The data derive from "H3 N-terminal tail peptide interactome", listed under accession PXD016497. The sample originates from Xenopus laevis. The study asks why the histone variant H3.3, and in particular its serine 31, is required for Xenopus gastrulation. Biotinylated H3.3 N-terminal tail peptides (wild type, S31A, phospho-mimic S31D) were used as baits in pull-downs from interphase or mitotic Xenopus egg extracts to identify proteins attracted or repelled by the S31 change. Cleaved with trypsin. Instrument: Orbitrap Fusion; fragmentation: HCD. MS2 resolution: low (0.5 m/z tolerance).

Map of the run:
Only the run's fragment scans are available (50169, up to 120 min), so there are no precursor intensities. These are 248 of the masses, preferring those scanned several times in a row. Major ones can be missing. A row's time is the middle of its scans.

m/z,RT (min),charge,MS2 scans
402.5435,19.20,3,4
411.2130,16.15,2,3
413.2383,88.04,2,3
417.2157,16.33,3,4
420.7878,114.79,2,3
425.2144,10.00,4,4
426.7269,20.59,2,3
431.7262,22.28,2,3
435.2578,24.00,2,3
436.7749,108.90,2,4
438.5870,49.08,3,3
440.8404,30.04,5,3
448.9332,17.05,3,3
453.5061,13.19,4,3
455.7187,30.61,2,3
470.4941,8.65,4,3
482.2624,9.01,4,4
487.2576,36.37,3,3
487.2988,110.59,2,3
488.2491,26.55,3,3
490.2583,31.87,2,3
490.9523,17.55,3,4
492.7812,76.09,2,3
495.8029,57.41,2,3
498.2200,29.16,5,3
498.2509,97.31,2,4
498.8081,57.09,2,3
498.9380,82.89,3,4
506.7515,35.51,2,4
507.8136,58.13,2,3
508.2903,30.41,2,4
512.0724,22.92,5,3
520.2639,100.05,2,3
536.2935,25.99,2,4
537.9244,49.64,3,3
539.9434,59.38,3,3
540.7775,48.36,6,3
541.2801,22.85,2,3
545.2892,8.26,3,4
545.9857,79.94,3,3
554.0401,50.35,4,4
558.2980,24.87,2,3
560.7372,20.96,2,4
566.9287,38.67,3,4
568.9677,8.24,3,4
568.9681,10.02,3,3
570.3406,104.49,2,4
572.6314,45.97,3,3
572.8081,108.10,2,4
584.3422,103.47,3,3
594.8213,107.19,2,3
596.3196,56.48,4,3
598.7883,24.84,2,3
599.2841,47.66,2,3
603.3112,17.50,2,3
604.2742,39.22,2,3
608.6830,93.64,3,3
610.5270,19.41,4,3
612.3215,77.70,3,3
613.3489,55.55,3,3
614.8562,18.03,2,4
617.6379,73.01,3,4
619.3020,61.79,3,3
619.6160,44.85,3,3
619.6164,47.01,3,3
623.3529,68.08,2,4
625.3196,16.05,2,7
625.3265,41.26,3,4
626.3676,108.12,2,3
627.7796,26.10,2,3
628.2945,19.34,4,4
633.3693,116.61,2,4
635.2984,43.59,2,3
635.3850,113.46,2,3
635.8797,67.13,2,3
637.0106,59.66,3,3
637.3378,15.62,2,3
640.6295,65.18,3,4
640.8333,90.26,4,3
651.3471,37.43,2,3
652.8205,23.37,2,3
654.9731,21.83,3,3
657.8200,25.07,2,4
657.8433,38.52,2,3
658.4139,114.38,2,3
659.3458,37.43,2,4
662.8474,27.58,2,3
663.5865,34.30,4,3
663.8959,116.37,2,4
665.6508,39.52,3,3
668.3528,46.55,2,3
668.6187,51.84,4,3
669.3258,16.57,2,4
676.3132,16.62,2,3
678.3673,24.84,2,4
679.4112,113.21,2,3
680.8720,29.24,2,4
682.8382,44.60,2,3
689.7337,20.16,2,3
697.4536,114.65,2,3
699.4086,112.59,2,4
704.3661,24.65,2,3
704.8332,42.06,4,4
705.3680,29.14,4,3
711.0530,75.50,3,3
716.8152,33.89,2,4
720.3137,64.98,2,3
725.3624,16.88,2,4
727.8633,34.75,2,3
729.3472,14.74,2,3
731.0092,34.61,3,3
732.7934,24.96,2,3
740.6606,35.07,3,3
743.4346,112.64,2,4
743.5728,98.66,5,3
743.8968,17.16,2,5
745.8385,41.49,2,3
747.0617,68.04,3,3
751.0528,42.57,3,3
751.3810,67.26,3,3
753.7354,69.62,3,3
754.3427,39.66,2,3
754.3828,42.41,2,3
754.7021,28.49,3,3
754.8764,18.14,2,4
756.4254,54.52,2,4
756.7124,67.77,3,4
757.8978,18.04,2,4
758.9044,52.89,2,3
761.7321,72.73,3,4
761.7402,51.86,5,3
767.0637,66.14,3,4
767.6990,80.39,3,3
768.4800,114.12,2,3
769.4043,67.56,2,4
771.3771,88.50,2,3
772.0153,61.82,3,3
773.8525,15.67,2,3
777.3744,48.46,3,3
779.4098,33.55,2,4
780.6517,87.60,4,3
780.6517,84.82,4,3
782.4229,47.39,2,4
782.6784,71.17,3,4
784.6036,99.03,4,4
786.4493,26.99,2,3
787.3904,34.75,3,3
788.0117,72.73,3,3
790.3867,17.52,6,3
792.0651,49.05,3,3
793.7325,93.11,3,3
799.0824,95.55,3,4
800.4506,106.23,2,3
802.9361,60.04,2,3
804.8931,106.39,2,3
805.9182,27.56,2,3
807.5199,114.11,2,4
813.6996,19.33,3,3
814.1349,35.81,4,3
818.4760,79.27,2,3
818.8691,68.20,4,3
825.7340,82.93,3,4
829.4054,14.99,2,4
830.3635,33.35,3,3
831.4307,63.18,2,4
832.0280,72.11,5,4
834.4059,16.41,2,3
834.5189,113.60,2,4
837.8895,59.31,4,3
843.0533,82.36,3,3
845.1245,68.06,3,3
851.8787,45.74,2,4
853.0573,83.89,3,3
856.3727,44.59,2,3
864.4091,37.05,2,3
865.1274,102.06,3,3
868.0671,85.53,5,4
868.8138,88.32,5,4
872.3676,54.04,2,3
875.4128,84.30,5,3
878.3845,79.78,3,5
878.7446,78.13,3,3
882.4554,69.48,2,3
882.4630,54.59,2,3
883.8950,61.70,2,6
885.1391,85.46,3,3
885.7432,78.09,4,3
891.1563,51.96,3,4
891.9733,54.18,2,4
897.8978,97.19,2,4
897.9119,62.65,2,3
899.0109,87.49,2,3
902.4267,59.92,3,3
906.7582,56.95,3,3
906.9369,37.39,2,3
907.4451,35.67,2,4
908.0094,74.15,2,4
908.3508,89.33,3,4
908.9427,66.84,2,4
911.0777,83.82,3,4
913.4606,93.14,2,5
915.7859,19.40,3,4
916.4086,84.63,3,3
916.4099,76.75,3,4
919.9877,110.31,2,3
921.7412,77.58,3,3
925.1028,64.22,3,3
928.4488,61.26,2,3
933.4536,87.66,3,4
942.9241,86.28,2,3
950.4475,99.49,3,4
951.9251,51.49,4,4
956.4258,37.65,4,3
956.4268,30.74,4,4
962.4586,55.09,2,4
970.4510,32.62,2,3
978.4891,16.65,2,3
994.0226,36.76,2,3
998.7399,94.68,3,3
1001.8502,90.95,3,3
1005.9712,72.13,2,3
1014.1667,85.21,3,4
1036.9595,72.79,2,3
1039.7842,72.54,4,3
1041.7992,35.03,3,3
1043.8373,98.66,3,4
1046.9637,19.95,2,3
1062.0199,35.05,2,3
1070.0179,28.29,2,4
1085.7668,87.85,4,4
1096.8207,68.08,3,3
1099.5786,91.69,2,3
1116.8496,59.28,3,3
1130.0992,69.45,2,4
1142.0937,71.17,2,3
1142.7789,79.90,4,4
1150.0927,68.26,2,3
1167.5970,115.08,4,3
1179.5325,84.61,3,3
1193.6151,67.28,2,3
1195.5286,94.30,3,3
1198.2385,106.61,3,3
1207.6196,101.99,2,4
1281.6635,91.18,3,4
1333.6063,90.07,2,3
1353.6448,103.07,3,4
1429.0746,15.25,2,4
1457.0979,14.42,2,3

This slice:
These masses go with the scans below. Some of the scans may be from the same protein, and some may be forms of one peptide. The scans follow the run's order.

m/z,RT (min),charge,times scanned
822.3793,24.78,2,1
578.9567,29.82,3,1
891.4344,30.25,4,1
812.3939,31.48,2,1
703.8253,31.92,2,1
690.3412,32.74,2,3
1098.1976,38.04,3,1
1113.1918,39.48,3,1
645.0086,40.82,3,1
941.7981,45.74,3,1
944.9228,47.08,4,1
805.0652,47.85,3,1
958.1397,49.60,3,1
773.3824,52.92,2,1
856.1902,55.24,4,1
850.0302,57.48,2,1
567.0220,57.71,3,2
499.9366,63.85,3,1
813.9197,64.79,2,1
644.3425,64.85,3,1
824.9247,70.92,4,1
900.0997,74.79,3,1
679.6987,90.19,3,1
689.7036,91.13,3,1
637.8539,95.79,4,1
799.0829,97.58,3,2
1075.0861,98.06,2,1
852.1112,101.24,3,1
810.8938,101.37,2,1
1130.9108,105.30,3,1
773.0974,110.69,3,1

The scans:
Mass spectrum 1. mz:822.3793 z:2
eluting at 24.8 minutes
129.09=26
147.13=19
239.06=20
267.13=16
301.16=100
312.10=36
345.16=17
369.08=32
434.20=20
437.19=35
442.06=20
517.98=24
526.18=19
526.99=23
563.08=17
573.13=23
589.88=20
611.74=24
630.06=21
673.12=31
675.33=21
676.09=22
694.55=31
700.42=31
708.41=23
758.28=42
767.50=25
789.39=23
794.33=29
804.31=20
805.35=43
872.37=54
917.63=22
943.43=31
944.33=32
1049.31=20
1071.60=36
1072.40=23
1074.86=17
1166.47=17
Fragment ions:
y1-H2O	129.09
y1	147.13
y3	301.16
b3-H2O	312.10
b4-H2O	369.08
y10²⁺	437.19
y6	526.18
b6	573.13
b7	630.06
y10	872.37
y11	943.43
y13	1071.60
y13 M+1	1072.40
First choice: [+42.0106]-AESGADGAASGTTGPAPGK [fairly confident]
From: Ubiquilin-4 (XDRP1, Q6GN89)

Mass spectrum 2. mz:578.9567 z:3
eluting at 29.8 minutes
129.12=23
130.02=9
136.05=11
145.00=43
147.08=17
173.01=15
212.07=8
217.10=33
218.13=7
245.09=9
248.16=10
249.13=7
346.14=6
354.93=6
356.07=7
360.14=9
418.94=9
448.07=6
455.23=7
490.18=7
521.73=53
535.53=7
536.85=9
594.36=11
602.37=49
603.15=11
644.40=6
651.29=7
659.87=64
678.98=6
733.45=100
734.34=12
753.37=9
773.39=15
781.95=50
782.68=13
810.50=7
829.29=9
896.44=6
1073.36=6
Fragment ions:
y1-H2O	129.12
a2	145.00
y1	147.08
b2	173.01
y2	248.16
y4	490.18
y13³⁺	521.73
y10²⁺	602.37
y11²⁺	659.87
y12²⁺	733.45
y13²⁺	781.95
y7	829.29
First choice: TAPFDARFPNQNQTK [confident]
From: Cytochrome c oxidase subunit (MGC82428, Q6NTR9)

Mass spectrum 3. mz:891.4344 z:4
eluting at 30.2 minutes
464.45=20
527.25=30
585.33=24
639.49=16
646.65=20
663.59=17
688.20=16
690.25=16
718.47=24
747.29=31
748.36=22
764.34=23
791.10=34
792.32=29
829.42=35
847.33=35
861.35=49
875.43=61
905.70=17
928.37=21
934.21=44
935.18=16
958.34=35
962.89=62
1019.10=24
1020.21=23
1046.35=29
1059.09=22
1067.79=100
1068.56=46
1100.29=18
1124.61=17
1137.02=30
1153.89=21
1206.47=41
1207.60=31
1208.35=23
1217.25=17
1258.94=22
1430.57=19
Fragment ions:
b5	527.25
y5	585.33
y12²⁺	639.49
b6	690.25
b7	747.29
a8	847.33
b8	875.43
y17²⁺	905.70
y18²⁺	934.21
y30³⁺	958.34
y19²⁺	962.89
y20²⁺	1019.10
b11	1046.35
y21²⁺	1067.79
y22²⁺	1124.61
y11	1206.47
y11 M+1	1207.60
y25²⁺	1258.94
First choice: NRNAAYGQGGGPDGNPLGGVQPHAAPGNESHPVLEK [fairly confident]
From: YTH domain-containing family protein (ythdf1.S, A0A974BTF5)

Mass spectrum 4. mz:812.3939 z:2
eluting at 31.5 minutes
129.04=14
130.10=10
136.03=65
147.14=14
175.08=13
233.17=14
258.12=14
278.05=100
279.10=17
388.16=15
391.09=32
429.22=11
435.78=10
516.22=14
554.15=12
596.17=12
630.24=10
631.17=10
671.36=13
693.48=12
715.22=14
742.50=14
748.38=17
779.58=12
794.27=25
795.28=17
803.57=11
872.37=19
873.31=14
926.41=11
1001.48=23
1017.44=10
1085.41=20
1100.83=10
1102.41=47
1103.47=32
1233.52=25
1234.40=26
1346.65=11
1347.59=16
Fragment ions:
y1-H2O	129.04
y1	147.14
y2-NH3	258.12
b2	278.05
y3	388.16
b3	391.09
y5	516.22
y6	630.24
precursor-H2O²⁺	803.57
y8	872.37
y9	1001.48
y10-NH3	1085.41
y10	1102.41
y10 M+1	1103.47
y11	1233.52
y12	1346.65
First choice: YNLMTEQNNGAIQK [confident]
From: a variant or close relative of Serine/threonine-protein kinase PRP4 homolog (prp4k.S, Q5XGS7)

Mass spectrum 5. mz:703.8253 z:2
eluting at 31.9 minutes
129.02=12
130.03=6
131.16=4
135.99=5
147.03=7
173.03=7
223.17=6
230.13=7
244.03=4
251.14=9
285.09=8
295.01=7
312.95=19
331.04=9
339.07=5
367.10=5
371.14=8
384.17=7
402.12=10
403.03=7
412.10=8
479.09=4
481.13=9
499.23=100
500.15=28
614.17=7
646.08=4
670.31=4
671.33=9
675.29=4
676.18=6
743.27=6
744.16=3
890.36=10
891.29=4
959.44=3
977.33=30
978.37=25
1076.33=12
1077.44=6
Fragment ions:
y1-H2O	129.02
y1	147.03
b2	173.03
b3	230.13
b4-H2O	312.95
b4	331.04
y4-H2O	384.17
y4	402.12
b5-H2O	412.10
y5-H2O	481.13
y5	499.23
y5 M+1	500.15
y6	614.17
y13²⁺	675.29
y7	743.27
y7 M+1	744.16
y8	890.36
y9-H2O	959.44
y9	977.33
y10	1076.33
y10 M+1	1077.44
First choice: GDGTVSFEDPPSAK [confident]
From: RNA-binding protein EWS isoform X1 (ewsr1.S, A0A8J0V6B1)

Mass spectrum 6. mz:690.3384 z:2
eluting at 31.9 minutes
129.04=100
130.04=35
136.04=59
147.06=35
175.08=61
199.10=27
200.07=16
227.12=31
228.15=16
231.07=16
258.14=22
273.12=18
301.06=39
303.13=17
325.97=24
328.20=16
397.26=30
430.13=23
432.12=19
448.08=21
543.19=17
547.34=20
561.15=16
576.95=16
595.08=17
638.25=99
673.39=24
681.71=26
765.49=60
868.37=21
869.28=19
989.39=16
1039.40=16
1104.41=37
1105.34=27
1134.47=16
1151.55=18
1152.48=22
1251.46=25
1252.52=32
Fragment ions:
y1-H2O	129.04
y1	147.06
b2-H2O	258.14
y3	303.13
y4	432.12
y5-H2O	543.19
y5	561.15
y9	989.39
y10	1104.41
y10 M+1	1105.34
b10	1134.47
y11	1251.46
First choice: KFDLDEAEEGVK [confident]
From: Eukaryotic translation initiation factor 2 subunit 2 (eif2s2.S, Q3KQE0)

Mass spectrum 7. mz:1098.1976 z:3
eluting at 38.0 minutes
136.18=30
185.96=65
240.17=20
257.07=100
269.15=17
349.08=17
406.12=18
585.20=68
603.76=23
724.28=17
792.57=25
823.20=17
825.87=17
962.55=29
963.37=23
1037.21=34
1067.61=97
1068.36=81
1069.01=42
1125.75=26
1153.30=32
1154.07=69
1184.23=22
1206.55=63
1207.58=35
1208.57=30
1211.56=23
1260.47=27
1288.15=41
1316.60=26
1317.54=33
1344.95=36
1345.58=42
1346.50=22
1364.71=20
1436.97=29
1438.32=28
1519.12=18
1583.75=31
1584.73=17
Against scan 3, this peptide measures about 270.14 Da lighter. Shared peaks include scan 3's y5, y11, y19²⁺ and y21²⁺. Shifted by that mass: scan 3's b5 to 257.07 (b3 here).
Fragment ions:
imm(Y)	136.18
b2	185.96
b3-NH3	240.17
b3	257.07
y5	585.20
y11²⁺	603.76
y19²⁺	962.55
y21²⁺	1067.61
y23²⁺	1153.30
y11	1206.55
y11 M+1	1207.58
y12-NH3	1260.47
y27²⁺	1316.60
y28²⁺	1344.95
b29-H2O²⁺	1345.58
y30²⁺	1436.97
y31²⁺	1519.12
First choice: NAAYGQGGGPDGNPLGGVQPHAAPGNESHPVLEK [fairly confident]
From: YTH domain-containing family protein (ythdf1.S, A0A974BTF5)

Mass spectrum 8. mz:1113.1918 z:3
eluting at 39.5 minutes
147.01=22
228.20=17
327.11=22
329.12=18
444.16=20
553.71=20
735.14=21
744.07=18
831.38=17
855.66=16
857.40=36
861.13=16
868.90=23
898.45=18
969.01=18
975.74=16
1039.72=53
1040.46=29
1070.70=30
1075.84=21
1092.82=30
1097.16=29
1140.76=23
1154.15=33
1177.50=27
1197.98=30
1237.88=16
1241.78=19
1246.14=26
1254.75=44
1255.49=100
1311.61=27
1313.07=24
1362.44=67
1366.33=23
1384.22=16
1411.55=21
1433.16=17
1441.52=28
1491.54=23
Fragment ions:
y1	147.01
b3	228.20
y3-H2O or a4	329.12
y4	444.16
y13²⁺	735.14
y19²⁺	1039.72
y31³⁺	1075.84
y20²⁺	1097.16
y21²⁺	1154.15
y22²⁺	1197.98
y23²⁺	1254.75
y24²⁺	1311.61
y28²⁺	1491.54
First choice: IGGETGTTINSNDYGFGGQKRPLDDGDQPEAK [fairly confident]
From: Far upstream element-binding protein 1 (fubp1.S, A0A8J0V8K7)

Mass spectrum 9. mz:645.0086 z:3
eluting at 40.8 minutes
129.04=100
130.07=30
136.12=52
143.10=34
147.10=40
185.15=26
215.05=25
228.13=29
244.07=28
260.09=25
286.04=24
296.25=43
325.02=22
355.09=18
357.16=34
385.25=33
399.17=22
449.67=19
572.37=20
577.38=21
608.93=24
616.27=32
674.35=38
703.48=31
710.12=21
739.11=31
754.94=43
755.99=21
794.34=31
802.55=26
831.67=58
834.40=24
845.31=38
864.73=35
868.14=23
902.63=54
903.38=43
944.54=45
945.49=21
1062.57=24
Fragment ions:
y1-H2O	129.04
imm(Y)	136.12
y1	147.10
y2-H2O	244.07
b11²⁺	608.93
y12²⁺	703.48
y13²⁺	739.11
y7	845.31
y8	944.54
y8 M+1	945.49
First choice: ISQQALNAYVQAERVDK [fairly confident]
From: Tetratricopeptide repeat protein 5 OB fold domain-containing protein (ttc5.S, A0A974DW49)

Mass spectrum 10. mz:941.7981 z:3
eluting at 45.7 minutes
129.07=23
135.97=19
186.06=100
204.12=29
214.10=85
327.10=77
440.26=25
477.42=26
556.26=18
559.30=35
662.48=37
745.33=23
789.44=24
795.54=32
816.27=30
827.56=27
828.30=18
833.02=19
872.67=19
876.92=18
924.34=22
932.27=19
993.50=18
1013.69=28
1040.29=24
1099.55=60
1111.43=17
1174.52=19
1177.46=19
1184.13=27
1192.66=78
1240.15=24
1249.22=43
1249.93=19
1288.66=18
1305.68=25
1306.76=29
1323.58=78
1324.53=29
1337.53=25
Fragment ions:
y1-H2O	129.07
imm(Y)	135.97
a2 or y2-H2O	186.06
y2	204.12
b2	214.10
b3	327.10
b4	440.26
y9²⁺	477.42
y11²⁺	556.26
y5	559.30
y13²⁺	662.48
y7	745.33
y22³⁺	795.54
y8	816.27
y23³⁺	833.02
a9	993.50
y19²⁺	1013.69
y10 or b19²⁺	1040.29
y21²⁺	1099.55
y11	1111.43
y22²⁺	1192.66
y23-H2O²⁺	1240.15
y23²⁺	1249.22
y24²⁺	1305.68
y13	1323.58
y13 M+1	1324.53
b12	1337.53
First choice: NVIIWGNHSSTQYPDASHASVNLQGK [confident]
From: Malate dehydrogenase (mdh1.L, A0A8J0QHL7)

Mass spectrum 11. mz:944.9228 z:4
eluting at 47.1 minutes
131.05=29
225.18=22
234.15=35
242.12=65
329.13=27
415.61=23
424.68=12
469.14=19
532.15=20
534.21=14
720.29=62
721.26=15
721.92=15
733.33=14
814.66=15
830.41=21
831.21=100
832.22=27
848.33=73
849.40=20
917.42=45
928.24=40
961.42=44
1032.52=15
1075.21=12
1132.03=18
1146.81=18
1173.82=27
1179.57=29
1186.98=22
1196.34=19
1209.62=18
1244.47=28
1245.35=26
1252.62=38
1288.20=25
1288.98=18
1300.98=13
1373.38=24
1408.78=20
Fragment ions:
y2	234.15
b2	242.12
b3	329.13
y8²⁺	424.68
y5	534.21
y7	720.29
y7 M+1	721.26
y8-H2O	830.41
y8	848.33
y8 M+1	849.40
y9	961.42
y10	1032.52
y22²⁺	1186.98
b24²⁺	1373.38
b25²⁺	1408.78
First choice: LQSPELEEEYGEKHMN[+0.9840]GGVEEDENAIQGENSVSK [leaning]; else LQSPELEEEYGEKHMNGGVEEDEN[+0.9840]AIQGENSVSK [doubtful]
The fragments leave the site open.
From: Methionine aminopeptidase 2 (METAP2, A0A974DBE3), if the peptide is right

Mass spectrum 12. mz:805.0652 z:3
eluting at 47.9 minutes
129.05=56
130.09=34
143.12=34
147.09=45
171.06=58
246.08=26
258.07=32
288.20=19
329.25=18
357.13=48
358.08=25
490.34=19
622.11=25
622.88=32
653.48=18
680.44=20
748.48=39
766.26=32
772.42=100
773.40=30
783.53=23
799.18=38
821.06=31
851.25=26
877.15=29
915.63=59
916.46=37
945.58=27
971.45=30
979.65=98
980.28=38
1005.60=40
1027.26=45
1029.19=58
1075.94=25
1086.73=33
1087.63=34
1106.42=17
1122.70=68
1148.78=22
Fragment ions:
y1-H2O	129.05
a2	143.12
y1	147.09
b2	171.06
y2	246.08
a4	329.25
b4	357.13
y16³⁺	653.48
y6	680.44
y19³⁺	748.48
y20³⁺	772.42
precursor-H2O³⁺	799.18
y14²⁺	851.25
y15²⁺	915.63
y16²⁺	979.65
b17²⁺ or b9	1005.60
y17²⁺	1029.19
b19-NH3²⁺ or b19-H2O²⁺	1075.94
y18²⁺	1086.73
y10-NH3	1106.42
y20-H2O²⁺	1148.78
First choice: VAADVKEYERENIDTFEASVK [confident]
From: Serine/threonine-protein kinase PRP4 homolog (prp4k.S, Q5XGS7)

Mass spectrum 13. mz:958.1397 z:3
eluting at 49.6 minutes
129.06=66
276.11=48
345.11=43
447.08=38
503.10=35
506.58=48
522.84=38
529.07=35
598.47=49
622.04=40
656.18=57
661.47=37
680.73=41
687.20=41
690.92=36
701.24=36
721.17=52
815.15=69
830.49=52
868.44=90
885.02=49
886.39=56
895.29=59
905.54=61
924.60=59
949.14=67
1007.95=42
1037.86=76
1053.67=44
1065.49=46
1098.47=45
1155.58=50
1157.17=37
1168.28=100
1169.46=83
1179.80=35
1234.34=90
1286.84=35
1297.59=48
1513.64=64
Fragment ions: none made
First choice: unknown

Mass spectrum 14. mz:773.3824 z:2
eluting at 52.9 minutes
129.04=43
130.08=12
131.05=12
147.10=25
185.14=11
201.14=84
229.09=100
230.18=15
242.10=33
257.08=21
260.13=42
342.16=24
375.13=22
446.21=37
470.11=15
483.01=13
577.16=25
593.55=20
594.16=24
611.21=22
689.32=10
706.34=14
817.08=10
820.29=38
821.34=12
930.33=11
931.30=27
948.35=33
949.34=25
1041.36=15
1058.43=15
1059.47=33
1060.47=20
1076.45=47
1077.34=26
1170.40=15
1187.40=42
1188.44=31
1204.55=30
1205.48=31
Fragment ions: none made
First choice: none found

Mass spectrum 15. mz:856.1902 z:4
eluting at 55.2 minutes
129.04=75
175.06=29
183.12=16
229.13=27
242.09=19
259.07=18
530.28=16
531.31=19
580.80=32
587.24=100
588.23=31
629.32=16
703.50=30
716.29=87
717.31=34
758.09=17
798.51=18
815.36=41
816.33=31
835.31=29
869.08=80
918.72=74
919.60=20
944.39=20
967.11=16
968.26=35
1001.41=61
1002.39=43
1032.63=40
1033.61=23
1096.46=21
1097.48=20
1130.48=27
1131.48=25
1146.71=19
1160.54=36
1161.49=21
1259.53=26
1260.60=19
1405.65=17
Fragment ions:
y1	175.06
b2	242.09
y4	530.28
y5	587.24
y5 M+1	588.23
y6	716.29
y6 M+1	717.31
y7	815.36
b17²⁺	869.08
b18²⁺	918.72
y8	944.39
b19²⁺	968.26
y9	1001.41
y9 M+1	1002.39
b20²⁺	1032.63
y10	1130.48
y10 M+1	1131.48
b22²⁺	1146.71
b11-H2O	1160.54
b11-H2O M+1	1161.49
y11	1259.53
y11 M+1	1260.60
First choice: IKPGTNHVAFISAQNTGVVEVEEGEVEGNQLR [fairly confident]
From: THAP-type domain-containing protein (thap4.S, A0A974CUM3)

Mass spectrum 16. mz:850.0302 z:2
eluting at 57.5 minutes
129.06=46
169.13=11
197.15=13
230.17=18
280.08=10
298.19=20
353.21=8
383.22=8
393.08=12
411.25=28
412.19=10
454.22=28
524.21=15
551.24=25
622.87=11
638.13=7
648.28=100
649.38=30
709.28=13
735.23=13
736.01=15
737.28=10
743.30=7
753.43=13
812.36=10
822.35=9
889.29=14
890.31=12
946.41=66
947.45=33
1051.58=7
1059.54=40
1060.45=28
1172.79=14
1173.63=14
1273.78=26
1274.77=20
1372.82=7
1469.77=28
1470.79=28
Fragment ions:
y1-H2O	129.06
b2	230.17
y4	454.22
y5	551.24
y6	648.28
y6 M+1	649.38
b7-H2O or y15²⁺	735.23
y7-H2O	743.30
b7	753.43
y10	946.41
y10 M+1	947.45
b11	1051.58
y11	1059.54
y11 M+1	1060.45
y12	1172.79
y13	1273.78
y13 M+1	1274.77
y14	1372.82
y15	1469.77
y15 M+1	1470.79
First choice: TKPVTIIGGALPPPPIK [confident]
From: YTH domain-containing family protein (ythdf1.S, A0A974BTF5)

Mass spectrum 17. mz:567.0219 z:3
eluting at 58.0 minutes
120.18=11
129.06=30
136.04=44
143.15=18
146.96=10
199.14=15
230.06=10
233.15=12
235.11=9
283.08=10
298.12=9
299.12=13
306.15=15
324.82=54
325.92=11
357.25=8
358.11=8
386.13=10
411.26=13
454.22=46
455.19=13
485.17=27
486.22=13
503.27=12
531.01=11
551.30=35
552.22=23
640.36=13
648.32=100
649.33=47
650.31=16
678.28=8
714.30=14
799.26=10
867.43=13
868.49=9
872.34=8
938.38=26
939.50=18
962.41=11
Same neutral mass as scan 16, in a different charge state and at about the same time. Recurring here: that scan's b2, y4, y5 and y6.
Fragment ions:
y1-H2O	129.06
y1	146.96
b2	230.06
a3	299.12
y6²⁺	324.82
y3	357.25
y4	454.22
y4 M+1	455.19
y5	551.30
b6	640.36
y6	648.32
y6 M+1	649.33
b9	867.43
b9 M+1	868.49
b10	938.38
b10 M+1	939.50
First choice: TKPVTIIGGALPPPPIK [confident]
From: YTH domain-containing family protein (ythdf1.S, A0A974BTF5)

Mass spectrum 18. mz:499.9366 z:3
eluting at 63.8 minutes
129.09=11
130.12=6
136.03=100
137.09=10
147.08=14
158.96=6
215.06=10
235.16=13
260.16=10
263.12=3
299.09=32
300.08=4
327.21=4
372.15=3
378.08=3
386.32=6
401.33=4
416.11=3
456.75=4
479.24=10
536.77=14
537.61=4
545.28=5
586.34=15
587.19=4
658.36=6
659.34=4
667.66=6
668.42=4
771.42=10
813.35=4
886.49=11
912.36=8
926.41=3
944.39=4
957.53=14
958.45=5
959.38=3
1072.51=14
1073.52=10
Fragment ions:
y1-H2O	129.09
imm(Y)	136.03
y1	147.08
y2	260.16
a2	299.09
b2	327.21
y3-NH3	372.15
y6²⁺	386.32
y8²⁺	479.24
y9²⁺	536.77
y4	545.28
y10²⁺	586.34
y5	658.36
y6	771.42
y7	886.49
y8	957.53
y8 M+1	958.45
y9	1072.51
y9 M+1	1073.52
First choice: YYVDADLLREIK [confident]
From: 54 kDa nucleoporin (nup54.S, A0A8J1LKZ2)

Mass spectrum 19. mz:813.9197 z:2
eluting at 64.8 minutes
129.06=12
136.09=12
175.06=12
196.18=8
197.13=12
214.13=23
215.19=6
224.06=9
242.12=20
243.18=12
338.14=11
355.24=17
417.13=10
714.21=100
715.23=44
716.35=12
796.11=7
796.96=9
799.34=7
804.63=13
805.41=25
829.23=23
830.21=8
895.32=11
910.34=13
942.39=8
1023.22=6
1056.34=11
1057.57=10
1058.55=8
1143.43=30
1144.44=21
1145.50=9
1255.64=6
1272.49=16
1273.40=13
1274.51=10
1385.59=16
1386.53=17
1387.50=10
Fragment ions:
y1	175.06
a2	214.13
b2-H2O	224.06
b2	242.12
b3-NH3	338.14
b3	355.24
y3	417.13
y6	714.21
y6 M+1	715.23
precursor-H2O²⁺	804.63
y7	829.23
y7 M+1	830.21
b8-H2O	895.32
y8	942.39
y9	1056.34
y10	1143.43
y10 M+1	1144.44
y11-NH3	1255.64
y11	1272.49
y11 M+1	1273.40
y12	1385.59
y12 M+1	1386.53
First choice: QLLESNLDPAELER [confident]
From: Valine--tRNA ligase (vars1.S, Q5U5C2)

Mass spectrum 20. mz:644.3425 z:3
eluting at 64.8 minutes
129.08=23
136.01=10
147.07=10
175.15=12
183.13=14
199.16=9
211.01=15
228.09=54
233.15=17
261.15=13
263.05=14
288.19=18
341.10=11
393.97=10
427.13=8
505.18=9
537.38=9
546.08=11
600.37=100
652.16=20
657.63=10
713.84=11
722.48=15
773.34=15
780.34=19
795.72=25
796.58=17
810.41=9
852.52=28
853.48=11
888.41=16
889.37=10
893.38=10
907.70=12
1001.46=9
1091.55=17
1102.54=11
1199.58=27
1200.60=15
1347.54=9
Fragment ions:
y1	175.15
b2-NH3	211.01
b2	228.09
y2	288.19
b3	341.10
y10²⁺	600.37
y11²⁺	657.63
y12-NH3²⁺ or y12-H2O²⁺	713.84
y12²⁺	722.48
y6	773.34
y13²⁺	795.72
y14²⁺	852.52
y7	888.41
y7 M+1	889.37
y8	1001.46
y9	1102.54
y10	1199.58
y10 M+1	1200.60
First choice: VQLFEDPTIDKEVEIR [confident]
From: CDK-activating kinase assembly factor MAT1 (mnat1, P51951)

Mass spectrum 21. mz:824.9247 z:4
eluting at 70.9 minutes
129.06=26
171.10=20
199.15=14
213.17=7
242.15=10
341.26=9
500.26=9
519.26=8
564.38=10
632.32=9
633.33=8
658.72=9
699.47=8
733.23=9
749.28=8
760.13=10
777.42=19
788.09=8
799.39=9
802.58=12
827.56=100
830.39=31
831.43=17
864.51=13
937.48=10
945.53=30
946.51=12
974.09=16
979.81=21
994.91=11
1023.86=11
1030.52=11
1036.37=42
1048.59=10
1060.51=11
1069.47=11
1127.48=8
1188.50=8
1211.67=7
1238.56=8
Fragment ions: none made
First choice: no confident match

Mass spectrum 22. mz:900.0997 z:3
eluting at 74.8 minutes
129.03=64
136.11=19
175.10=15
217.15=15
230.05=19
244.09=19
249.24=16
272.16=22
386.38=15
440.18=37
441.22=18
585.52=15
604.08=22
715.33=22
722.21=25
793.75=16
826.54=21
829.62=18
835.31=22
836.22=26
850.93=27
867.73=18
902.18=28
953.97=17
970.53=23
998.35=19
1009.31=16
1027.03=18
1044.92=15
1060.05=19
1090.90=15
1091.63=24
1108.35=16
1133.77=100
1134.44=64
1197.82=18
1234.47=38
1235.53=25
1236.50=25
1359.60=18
Fragment ions:
y1	175.10
y2	272.16
y5	604.08
b6	722.21
b7	835.31
b17²⁺	998.35
b9	1091.63
y11	1234.47
y11 M+1	1235.53
First choice: HQLPVFLQQMQNPESMSVMSNPR [fairly confident]
From: Ubiquilin-4 (XDRP1, Q6GN89)

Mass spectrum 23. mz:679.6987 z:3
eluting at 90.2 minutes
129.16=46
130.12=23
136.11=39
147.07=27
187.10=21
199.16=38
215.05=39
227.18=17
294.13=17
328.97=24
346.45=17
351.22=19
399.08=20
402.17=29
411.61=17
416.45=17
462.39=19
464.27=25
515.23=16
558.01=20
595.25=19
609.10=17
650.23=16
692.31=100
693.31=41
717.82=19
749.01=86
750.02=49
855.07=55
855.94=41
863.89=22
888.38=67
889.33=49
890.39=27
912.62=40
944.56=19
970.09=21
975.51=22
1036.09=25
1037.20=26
Fragment ions:
y1	147.07
a2	187.10
b2	215.05
y2	294.13
b3	328.97
y3	351.22
b8²⁺	462.39
y4	464.27
y10²⁺	558.01
y5	595.25
y6	692.31
y6 M+1	693.31
y13²⁺	749.01
y15²⁺	855.07
b16-NH3²⁺ or b16-H2O²⁺	863.89
y8	888.38
y8 M+1	889.33
First choice: VDNPDPERLIPVPMIGFK [confident]
From: 54 kDa nucleoporin (nup54.S, A0A8J1LKZ2)

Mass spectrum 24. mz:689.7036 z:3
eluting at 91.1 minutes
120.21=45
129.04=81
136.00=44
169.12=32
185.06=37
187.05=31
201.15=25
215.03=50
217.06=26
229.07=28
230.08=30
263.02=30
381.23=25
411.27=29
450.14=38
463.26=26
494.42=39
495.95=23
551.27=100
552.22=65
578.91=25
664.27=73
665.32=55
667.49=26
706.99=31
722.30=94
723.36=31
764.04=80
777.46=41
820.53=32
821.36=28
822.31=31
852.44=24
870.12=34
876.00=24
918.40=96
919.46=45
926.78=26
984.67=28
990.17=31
Fragment ions:
imm(F)	120.21
y1-H2O	129.04
a2	187.05
b2	215.03
y3	381.23
y7²⁺	411.27
y4	494.42
y6	722.30
y6 M+1	723.36
y13²⁺	764.04
y15²⁺	870.12
y8	918.40
y8 M+1	919.46
y16²⁺	926.78
y17²⁺	984.67
First choice: VDNPDPERLIPVPMISFK [confident]
From: a variant or close relative of 54 kDa nucleoporin (nup54.S, A0A8J1LKZ2)

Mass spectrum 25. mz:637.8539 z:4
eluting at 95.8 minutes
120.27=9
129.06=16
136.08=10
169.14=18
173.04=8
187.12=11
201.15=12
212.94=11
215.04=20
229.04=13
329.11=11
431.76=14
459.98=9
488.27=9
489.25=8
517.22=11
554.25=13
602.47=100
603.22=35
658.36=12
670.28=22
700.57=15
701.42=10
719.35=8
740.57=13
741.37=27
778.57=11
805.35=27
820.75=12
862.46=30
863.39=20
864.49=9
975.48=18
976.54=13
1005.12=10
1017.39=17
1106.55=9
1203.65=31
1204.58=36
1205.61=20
Relative to scan 23, the neutral mass is about 511.31 Da heavier. The peaks in common include that scan's b2 and b3. Moved by the same mass: that scan's y1 to 658.36 (y5 here), y2 to 805.35 (y6 here), y3 to 862.46 (y7 here), y4 to 975.48 (y8 here), y5 to 1106.55 (y9 here).
Fragment ions:
a2	187.12
y3²⁺	201.15
b2	215.04
b3	329.11
y7²⁺	431.76
y8²⁺	488.27
y10²⁺	602.47
y5	658.36
y17³⁺	670.28
y12²⁺	700.57
y6	805.35
y7	862.46
y7 M+1	863.39
y8	975.48
y8 M+1	976.54
y9	1106.55
y10	1203.65
First choice: VDNPDPERLIPVPMIGFKELLR [confident]
From: 54 kDa nucleoporin (nup54.S, A0A8J1LKZ2)

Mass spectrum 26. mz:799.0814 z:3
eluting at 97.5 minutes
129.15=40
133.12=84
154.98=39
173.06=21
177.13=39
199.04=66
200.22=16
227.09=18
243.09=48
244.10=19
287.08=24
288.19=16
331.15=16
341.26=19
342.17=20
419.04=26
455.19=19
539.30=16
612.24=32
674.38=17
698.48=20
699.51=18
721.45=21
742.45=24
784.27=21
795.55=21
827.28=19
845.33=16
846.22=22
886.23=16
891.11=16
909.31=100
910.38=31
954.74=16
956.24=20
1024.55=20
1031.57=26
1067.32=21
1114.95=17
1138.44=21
Fragment ions: none made
First choice: unidentified

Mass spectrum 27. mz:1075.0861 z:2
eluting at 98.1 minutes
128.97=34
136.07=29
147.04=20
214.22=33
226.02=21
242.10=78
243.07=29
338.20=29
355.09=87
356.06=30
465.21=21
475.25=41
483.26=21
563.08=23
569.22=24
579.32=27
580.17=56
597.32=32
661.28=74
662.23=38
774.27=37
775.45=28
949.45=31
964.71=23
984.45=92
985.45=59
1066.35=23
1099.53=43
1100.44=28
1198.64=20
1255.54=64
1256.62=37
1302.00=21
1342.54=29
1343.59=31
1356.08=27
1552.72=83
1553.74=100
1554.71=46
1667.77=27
Fragment ions:
y1-H2O	128.97
y1	147.04
a2	214.22
b2	242.10
b3-NH3	338.20
b3	355.09
b3 M+1	356.06
b4-H2O	465.21
y4	475.25
b4	483.26
a5	569.22
b5-H2O	579.32
b5-NH3	580.17
b5	597.32
y5	661.28
y5 M+1	662.23
y6	774.27
y8	984.45
y8 M+1	985.45
y9	1099.53
y9 M+1	1100.44
y10	1198.64
y11	1255.54
y11 M+1	1256.62
y12	1342.54
y14	1552.72
y14 M+1	1553.74
First choice: QLIQNPLSGVDPIIWEQAK [confident]
From: 54 kDa nucleoporin (nup54.S, A0A8J1LKZ2)

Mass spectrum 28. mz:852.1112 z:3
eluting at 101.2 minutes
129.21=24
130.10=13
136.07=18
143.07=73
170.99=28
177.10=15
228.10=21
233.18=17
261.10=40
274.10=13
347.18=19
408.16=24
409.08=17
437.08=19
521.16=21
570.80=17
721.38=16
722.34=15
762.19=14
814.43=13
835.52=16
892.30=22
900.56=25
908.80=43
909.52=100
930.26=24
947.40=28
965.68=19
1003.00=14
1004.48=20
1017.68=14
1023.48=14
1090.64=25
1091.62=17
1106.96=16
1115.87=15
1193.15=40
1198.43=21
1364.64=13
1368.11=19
Fragment ions:
imm(Y)	136.07
a2	143.07
b2	170.99
b3	228.10
y2	261.10
y3	408.16
y4	521.16
y6	721.38
y16²⁺	908.80
y8	947.40
y17²⁺	965.68
y9	1004.48
b19²⁺	1017.68
y19²⁺	1090.64
First choice: AVGFSYIPNNKDEDGLISLIFNK [confident]
From: 54 kDa nucleoporin (nup54.S, A0A8J1LKZ2)

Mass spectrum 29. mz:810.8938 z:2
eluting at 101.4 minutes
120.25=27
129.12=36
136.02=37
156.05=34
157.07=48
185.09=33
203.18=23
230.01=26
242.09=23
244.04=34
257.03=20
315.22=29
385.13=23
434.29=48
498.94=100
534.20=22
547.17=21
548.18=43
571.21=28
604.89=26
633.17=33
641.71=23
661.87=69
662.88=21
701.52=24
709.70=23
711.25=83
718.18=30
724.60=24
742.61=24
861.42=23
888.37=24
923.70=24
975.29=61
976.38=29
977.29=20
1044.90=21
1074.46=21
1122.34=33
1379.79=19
Fragment ions:
y1	156.05
a2	157.07
b2	185.09
y2	257.03
y3	385.13
b5	498.94
y4	571.21
y12-H2O²⁺	709.70
y5	718.18
y7	888.37
y8	975.29
y8 M+1	976.38
y9	1122.34
First choice: ALQDAFSGLFWQTH [confident]
From: CDK-activating kinase assembly factor MAT1 (mnat1, P51951)

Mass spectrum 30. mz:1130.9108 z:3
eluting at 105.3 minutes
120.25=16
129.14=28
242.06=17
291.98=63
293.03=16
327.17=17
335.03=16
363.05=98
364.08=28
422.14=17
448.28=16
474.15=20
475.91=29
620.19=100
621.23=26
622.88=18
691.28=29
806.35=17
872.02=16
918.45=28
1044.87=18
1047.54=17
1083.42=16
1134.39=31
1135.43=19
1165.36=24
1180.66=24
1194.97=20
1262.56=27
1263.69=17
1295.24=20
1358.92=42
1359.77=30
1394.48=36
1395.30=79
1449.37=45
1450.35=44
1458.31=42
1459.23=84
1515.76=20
Fragment ions:
b3	291.98
a4	335.03
b4	363.05
b4 M+1	364.08
y3	422.14
b5	475.91
y5	620.19
y5 M+1	621.23
y6	691.28
y8	918.45
y18²⁺	1044.87
y9	1047.54
y10	1134.39
y10 M+1	1135.43
y20²⁺	1165.36
y11	1262.56
y11 M+1	1263.69
y23²⁺	1358.92
y24²⁺	1394.48
y25²⁺	1458.31
First choice: SGFAIQAEEEQLRVQLDTIQSELNAPTQFK [confident]
From: 54 kDa nucleoporin (nup54.S, A0A8J1LKZ2)

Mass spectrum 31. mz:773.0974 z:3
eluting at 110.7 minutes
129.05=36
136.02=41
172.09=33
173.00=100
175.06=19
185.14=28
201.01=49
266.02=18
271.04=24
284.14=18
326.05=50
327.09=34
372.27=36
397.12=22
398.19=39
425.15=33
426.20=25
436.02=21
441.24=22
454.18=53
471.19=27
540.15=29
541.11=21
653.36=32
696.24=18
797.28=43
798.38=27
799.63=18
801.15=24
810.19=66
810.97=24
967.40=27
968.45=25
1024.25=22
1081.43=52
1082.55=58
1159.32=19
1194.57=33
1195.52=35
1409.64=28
Fragment ions:
y1-H2O	129.05
a2	173.00
b2	201.01
y2-H2O	266.02
y2	284.14
y3	397.12
y4	454.18
b5	471.19
y6	696.24
y7	797.28
y7 M+1	798.38
y15²⁺	810.19
y9	967.40
y10	1081.43
y11	1194.57
First choice: SLGNVIDPLDVINGITLEGLHK [confident]
From: Valine--tRNA ligase (vars1.S, Q5U5C2)

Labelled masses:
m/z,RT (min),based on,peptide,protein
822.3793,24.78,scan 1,[+42.0106]-AESGADGAASGTTGPAPGK,XDRP1
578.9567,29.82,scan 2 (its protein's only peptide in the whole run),TAPFDARFPNQNQTK,Cytochrome c oxidase subunit (Q6NTR9) (rests on one peptide)
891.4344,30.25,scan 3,NRNAAYGQGGGPDGNPLGGVQPHAAPGNESHPVLEK,ythdf1.S
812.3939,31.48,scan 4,YNLMTEQNNGAIQK,a variant or close relative of prp4k.S
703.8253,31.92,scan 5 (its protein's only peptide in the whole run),GDGTVSFEDPPSAK,ewsr1.S (rests on one peptide)
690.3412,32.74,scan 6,KFDLDEAEEGVK,eif2s2.S
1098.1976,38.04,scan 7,NAAYGQGGGPDGNPLGGVQPHAAPGNESHPVLEK,ythdf1.S
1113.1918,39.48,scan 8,IGGETGTTINSNDYGFGGQKRPLDDGDQPEAK,fubp1.S
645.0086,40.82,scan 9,ISQQALNAYVQAERVDK,ttc5.S
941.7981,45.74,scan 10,NVIIWGNHSSTQYPDASHASVNLQGK,mdh1.L
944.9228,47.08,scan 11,LQSPELEEEYGEKHMN[+0.9840]GGVEEDENAIQGENSVSK (uncertain),"METAP2, if the peptide is right"
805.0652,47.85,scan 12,VAADVKEYERENIDTFEASVK,prp4k.S
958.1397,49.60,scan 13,unknown,-
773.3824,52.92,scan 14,unknown,-
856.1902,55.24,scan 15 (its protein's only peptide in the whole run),IKPGTNHVAFISAQNTGVVEVEEGEVEGNQLR,thap4.S (rests on one peptide)
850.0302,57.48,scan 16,TKPVTIIGGALPPPPIK,ythdf1.S
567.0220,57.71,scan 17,TKPVTIIGGALPPPPIK,ythdf1.S
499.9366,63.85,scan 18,YYVDADLLREIK,nup54.S
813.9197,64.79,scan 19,QLLESNLDPAELER,vars1.S
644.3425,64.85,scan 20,VQLFEDPTIDKEVEIR,mnat1
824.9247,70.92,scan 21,unknown,-
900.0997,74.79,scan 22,HQLPVFLQQMQNPESMSVMSNPR,XDRP1
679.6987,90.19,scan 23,VDNPDPERLIPVPMIGFK,nup54.S
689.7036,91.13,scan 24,VDNPDPERLIPVPMISFK,a variant or close relative of nup54.S
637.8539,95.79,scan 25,VDNPDPERLIPVPMIGFKELLR,nup54.S
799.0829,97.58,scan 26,unknown,-
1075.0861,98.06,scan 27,QLIQNPLSGVDPIIWEQAK,nup54.S
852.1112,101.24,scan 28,AVGFSYIPNNKDEDGLISLIFNK,nup54.S
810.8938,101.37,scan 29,ALQDAFSGLFWQTH,mnat1
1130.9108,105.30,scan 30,SGFAIQAEEEQLRVQLDTIQSELNAPTQFK,nup54.S
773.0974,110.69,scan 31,SLGNVIDPLDVINGITLEGLHK,vars1.S

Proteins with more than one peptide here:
- Scans 1 and 22: 2 peptides of Ubiquilin-4 (XDRP1, Q6GN89). These scans cover residues 2-20 and 443-465 of its 600 residues.
- Scans 3, 7, 16 and 17: 3 peptides of YTH domain-containing family protein (ythdf1.S, A0A974BTF5). These scans cover residues 264-280 and 355-390 of its 579 residues.
- Scans 4 and 12: 2 peptides of Serine/threonine-protein kinase PRP4 homolog (prp4k.S, Q5XGS7) or of its close relatives.
- Scans 18, 23, 24, 25, 27, 28 and 30: 7 peptides of 54 kDa nucleoporin (nup54.S, A0A8J1LKZ2) or of its close relatives.
- Scans 19 and 31: 2 peptides of Valine--tRNA ligase (vars1.S, Q5U5C2). These scans cover residues 845-880 of its 1243 residues.
- Scans 20 and 29: 2 peptides of CDK-activating kinase assembly factor MAT1 (mnat1, P51951). These scans cover residues 60-75 and 296-309 of its 309 residues.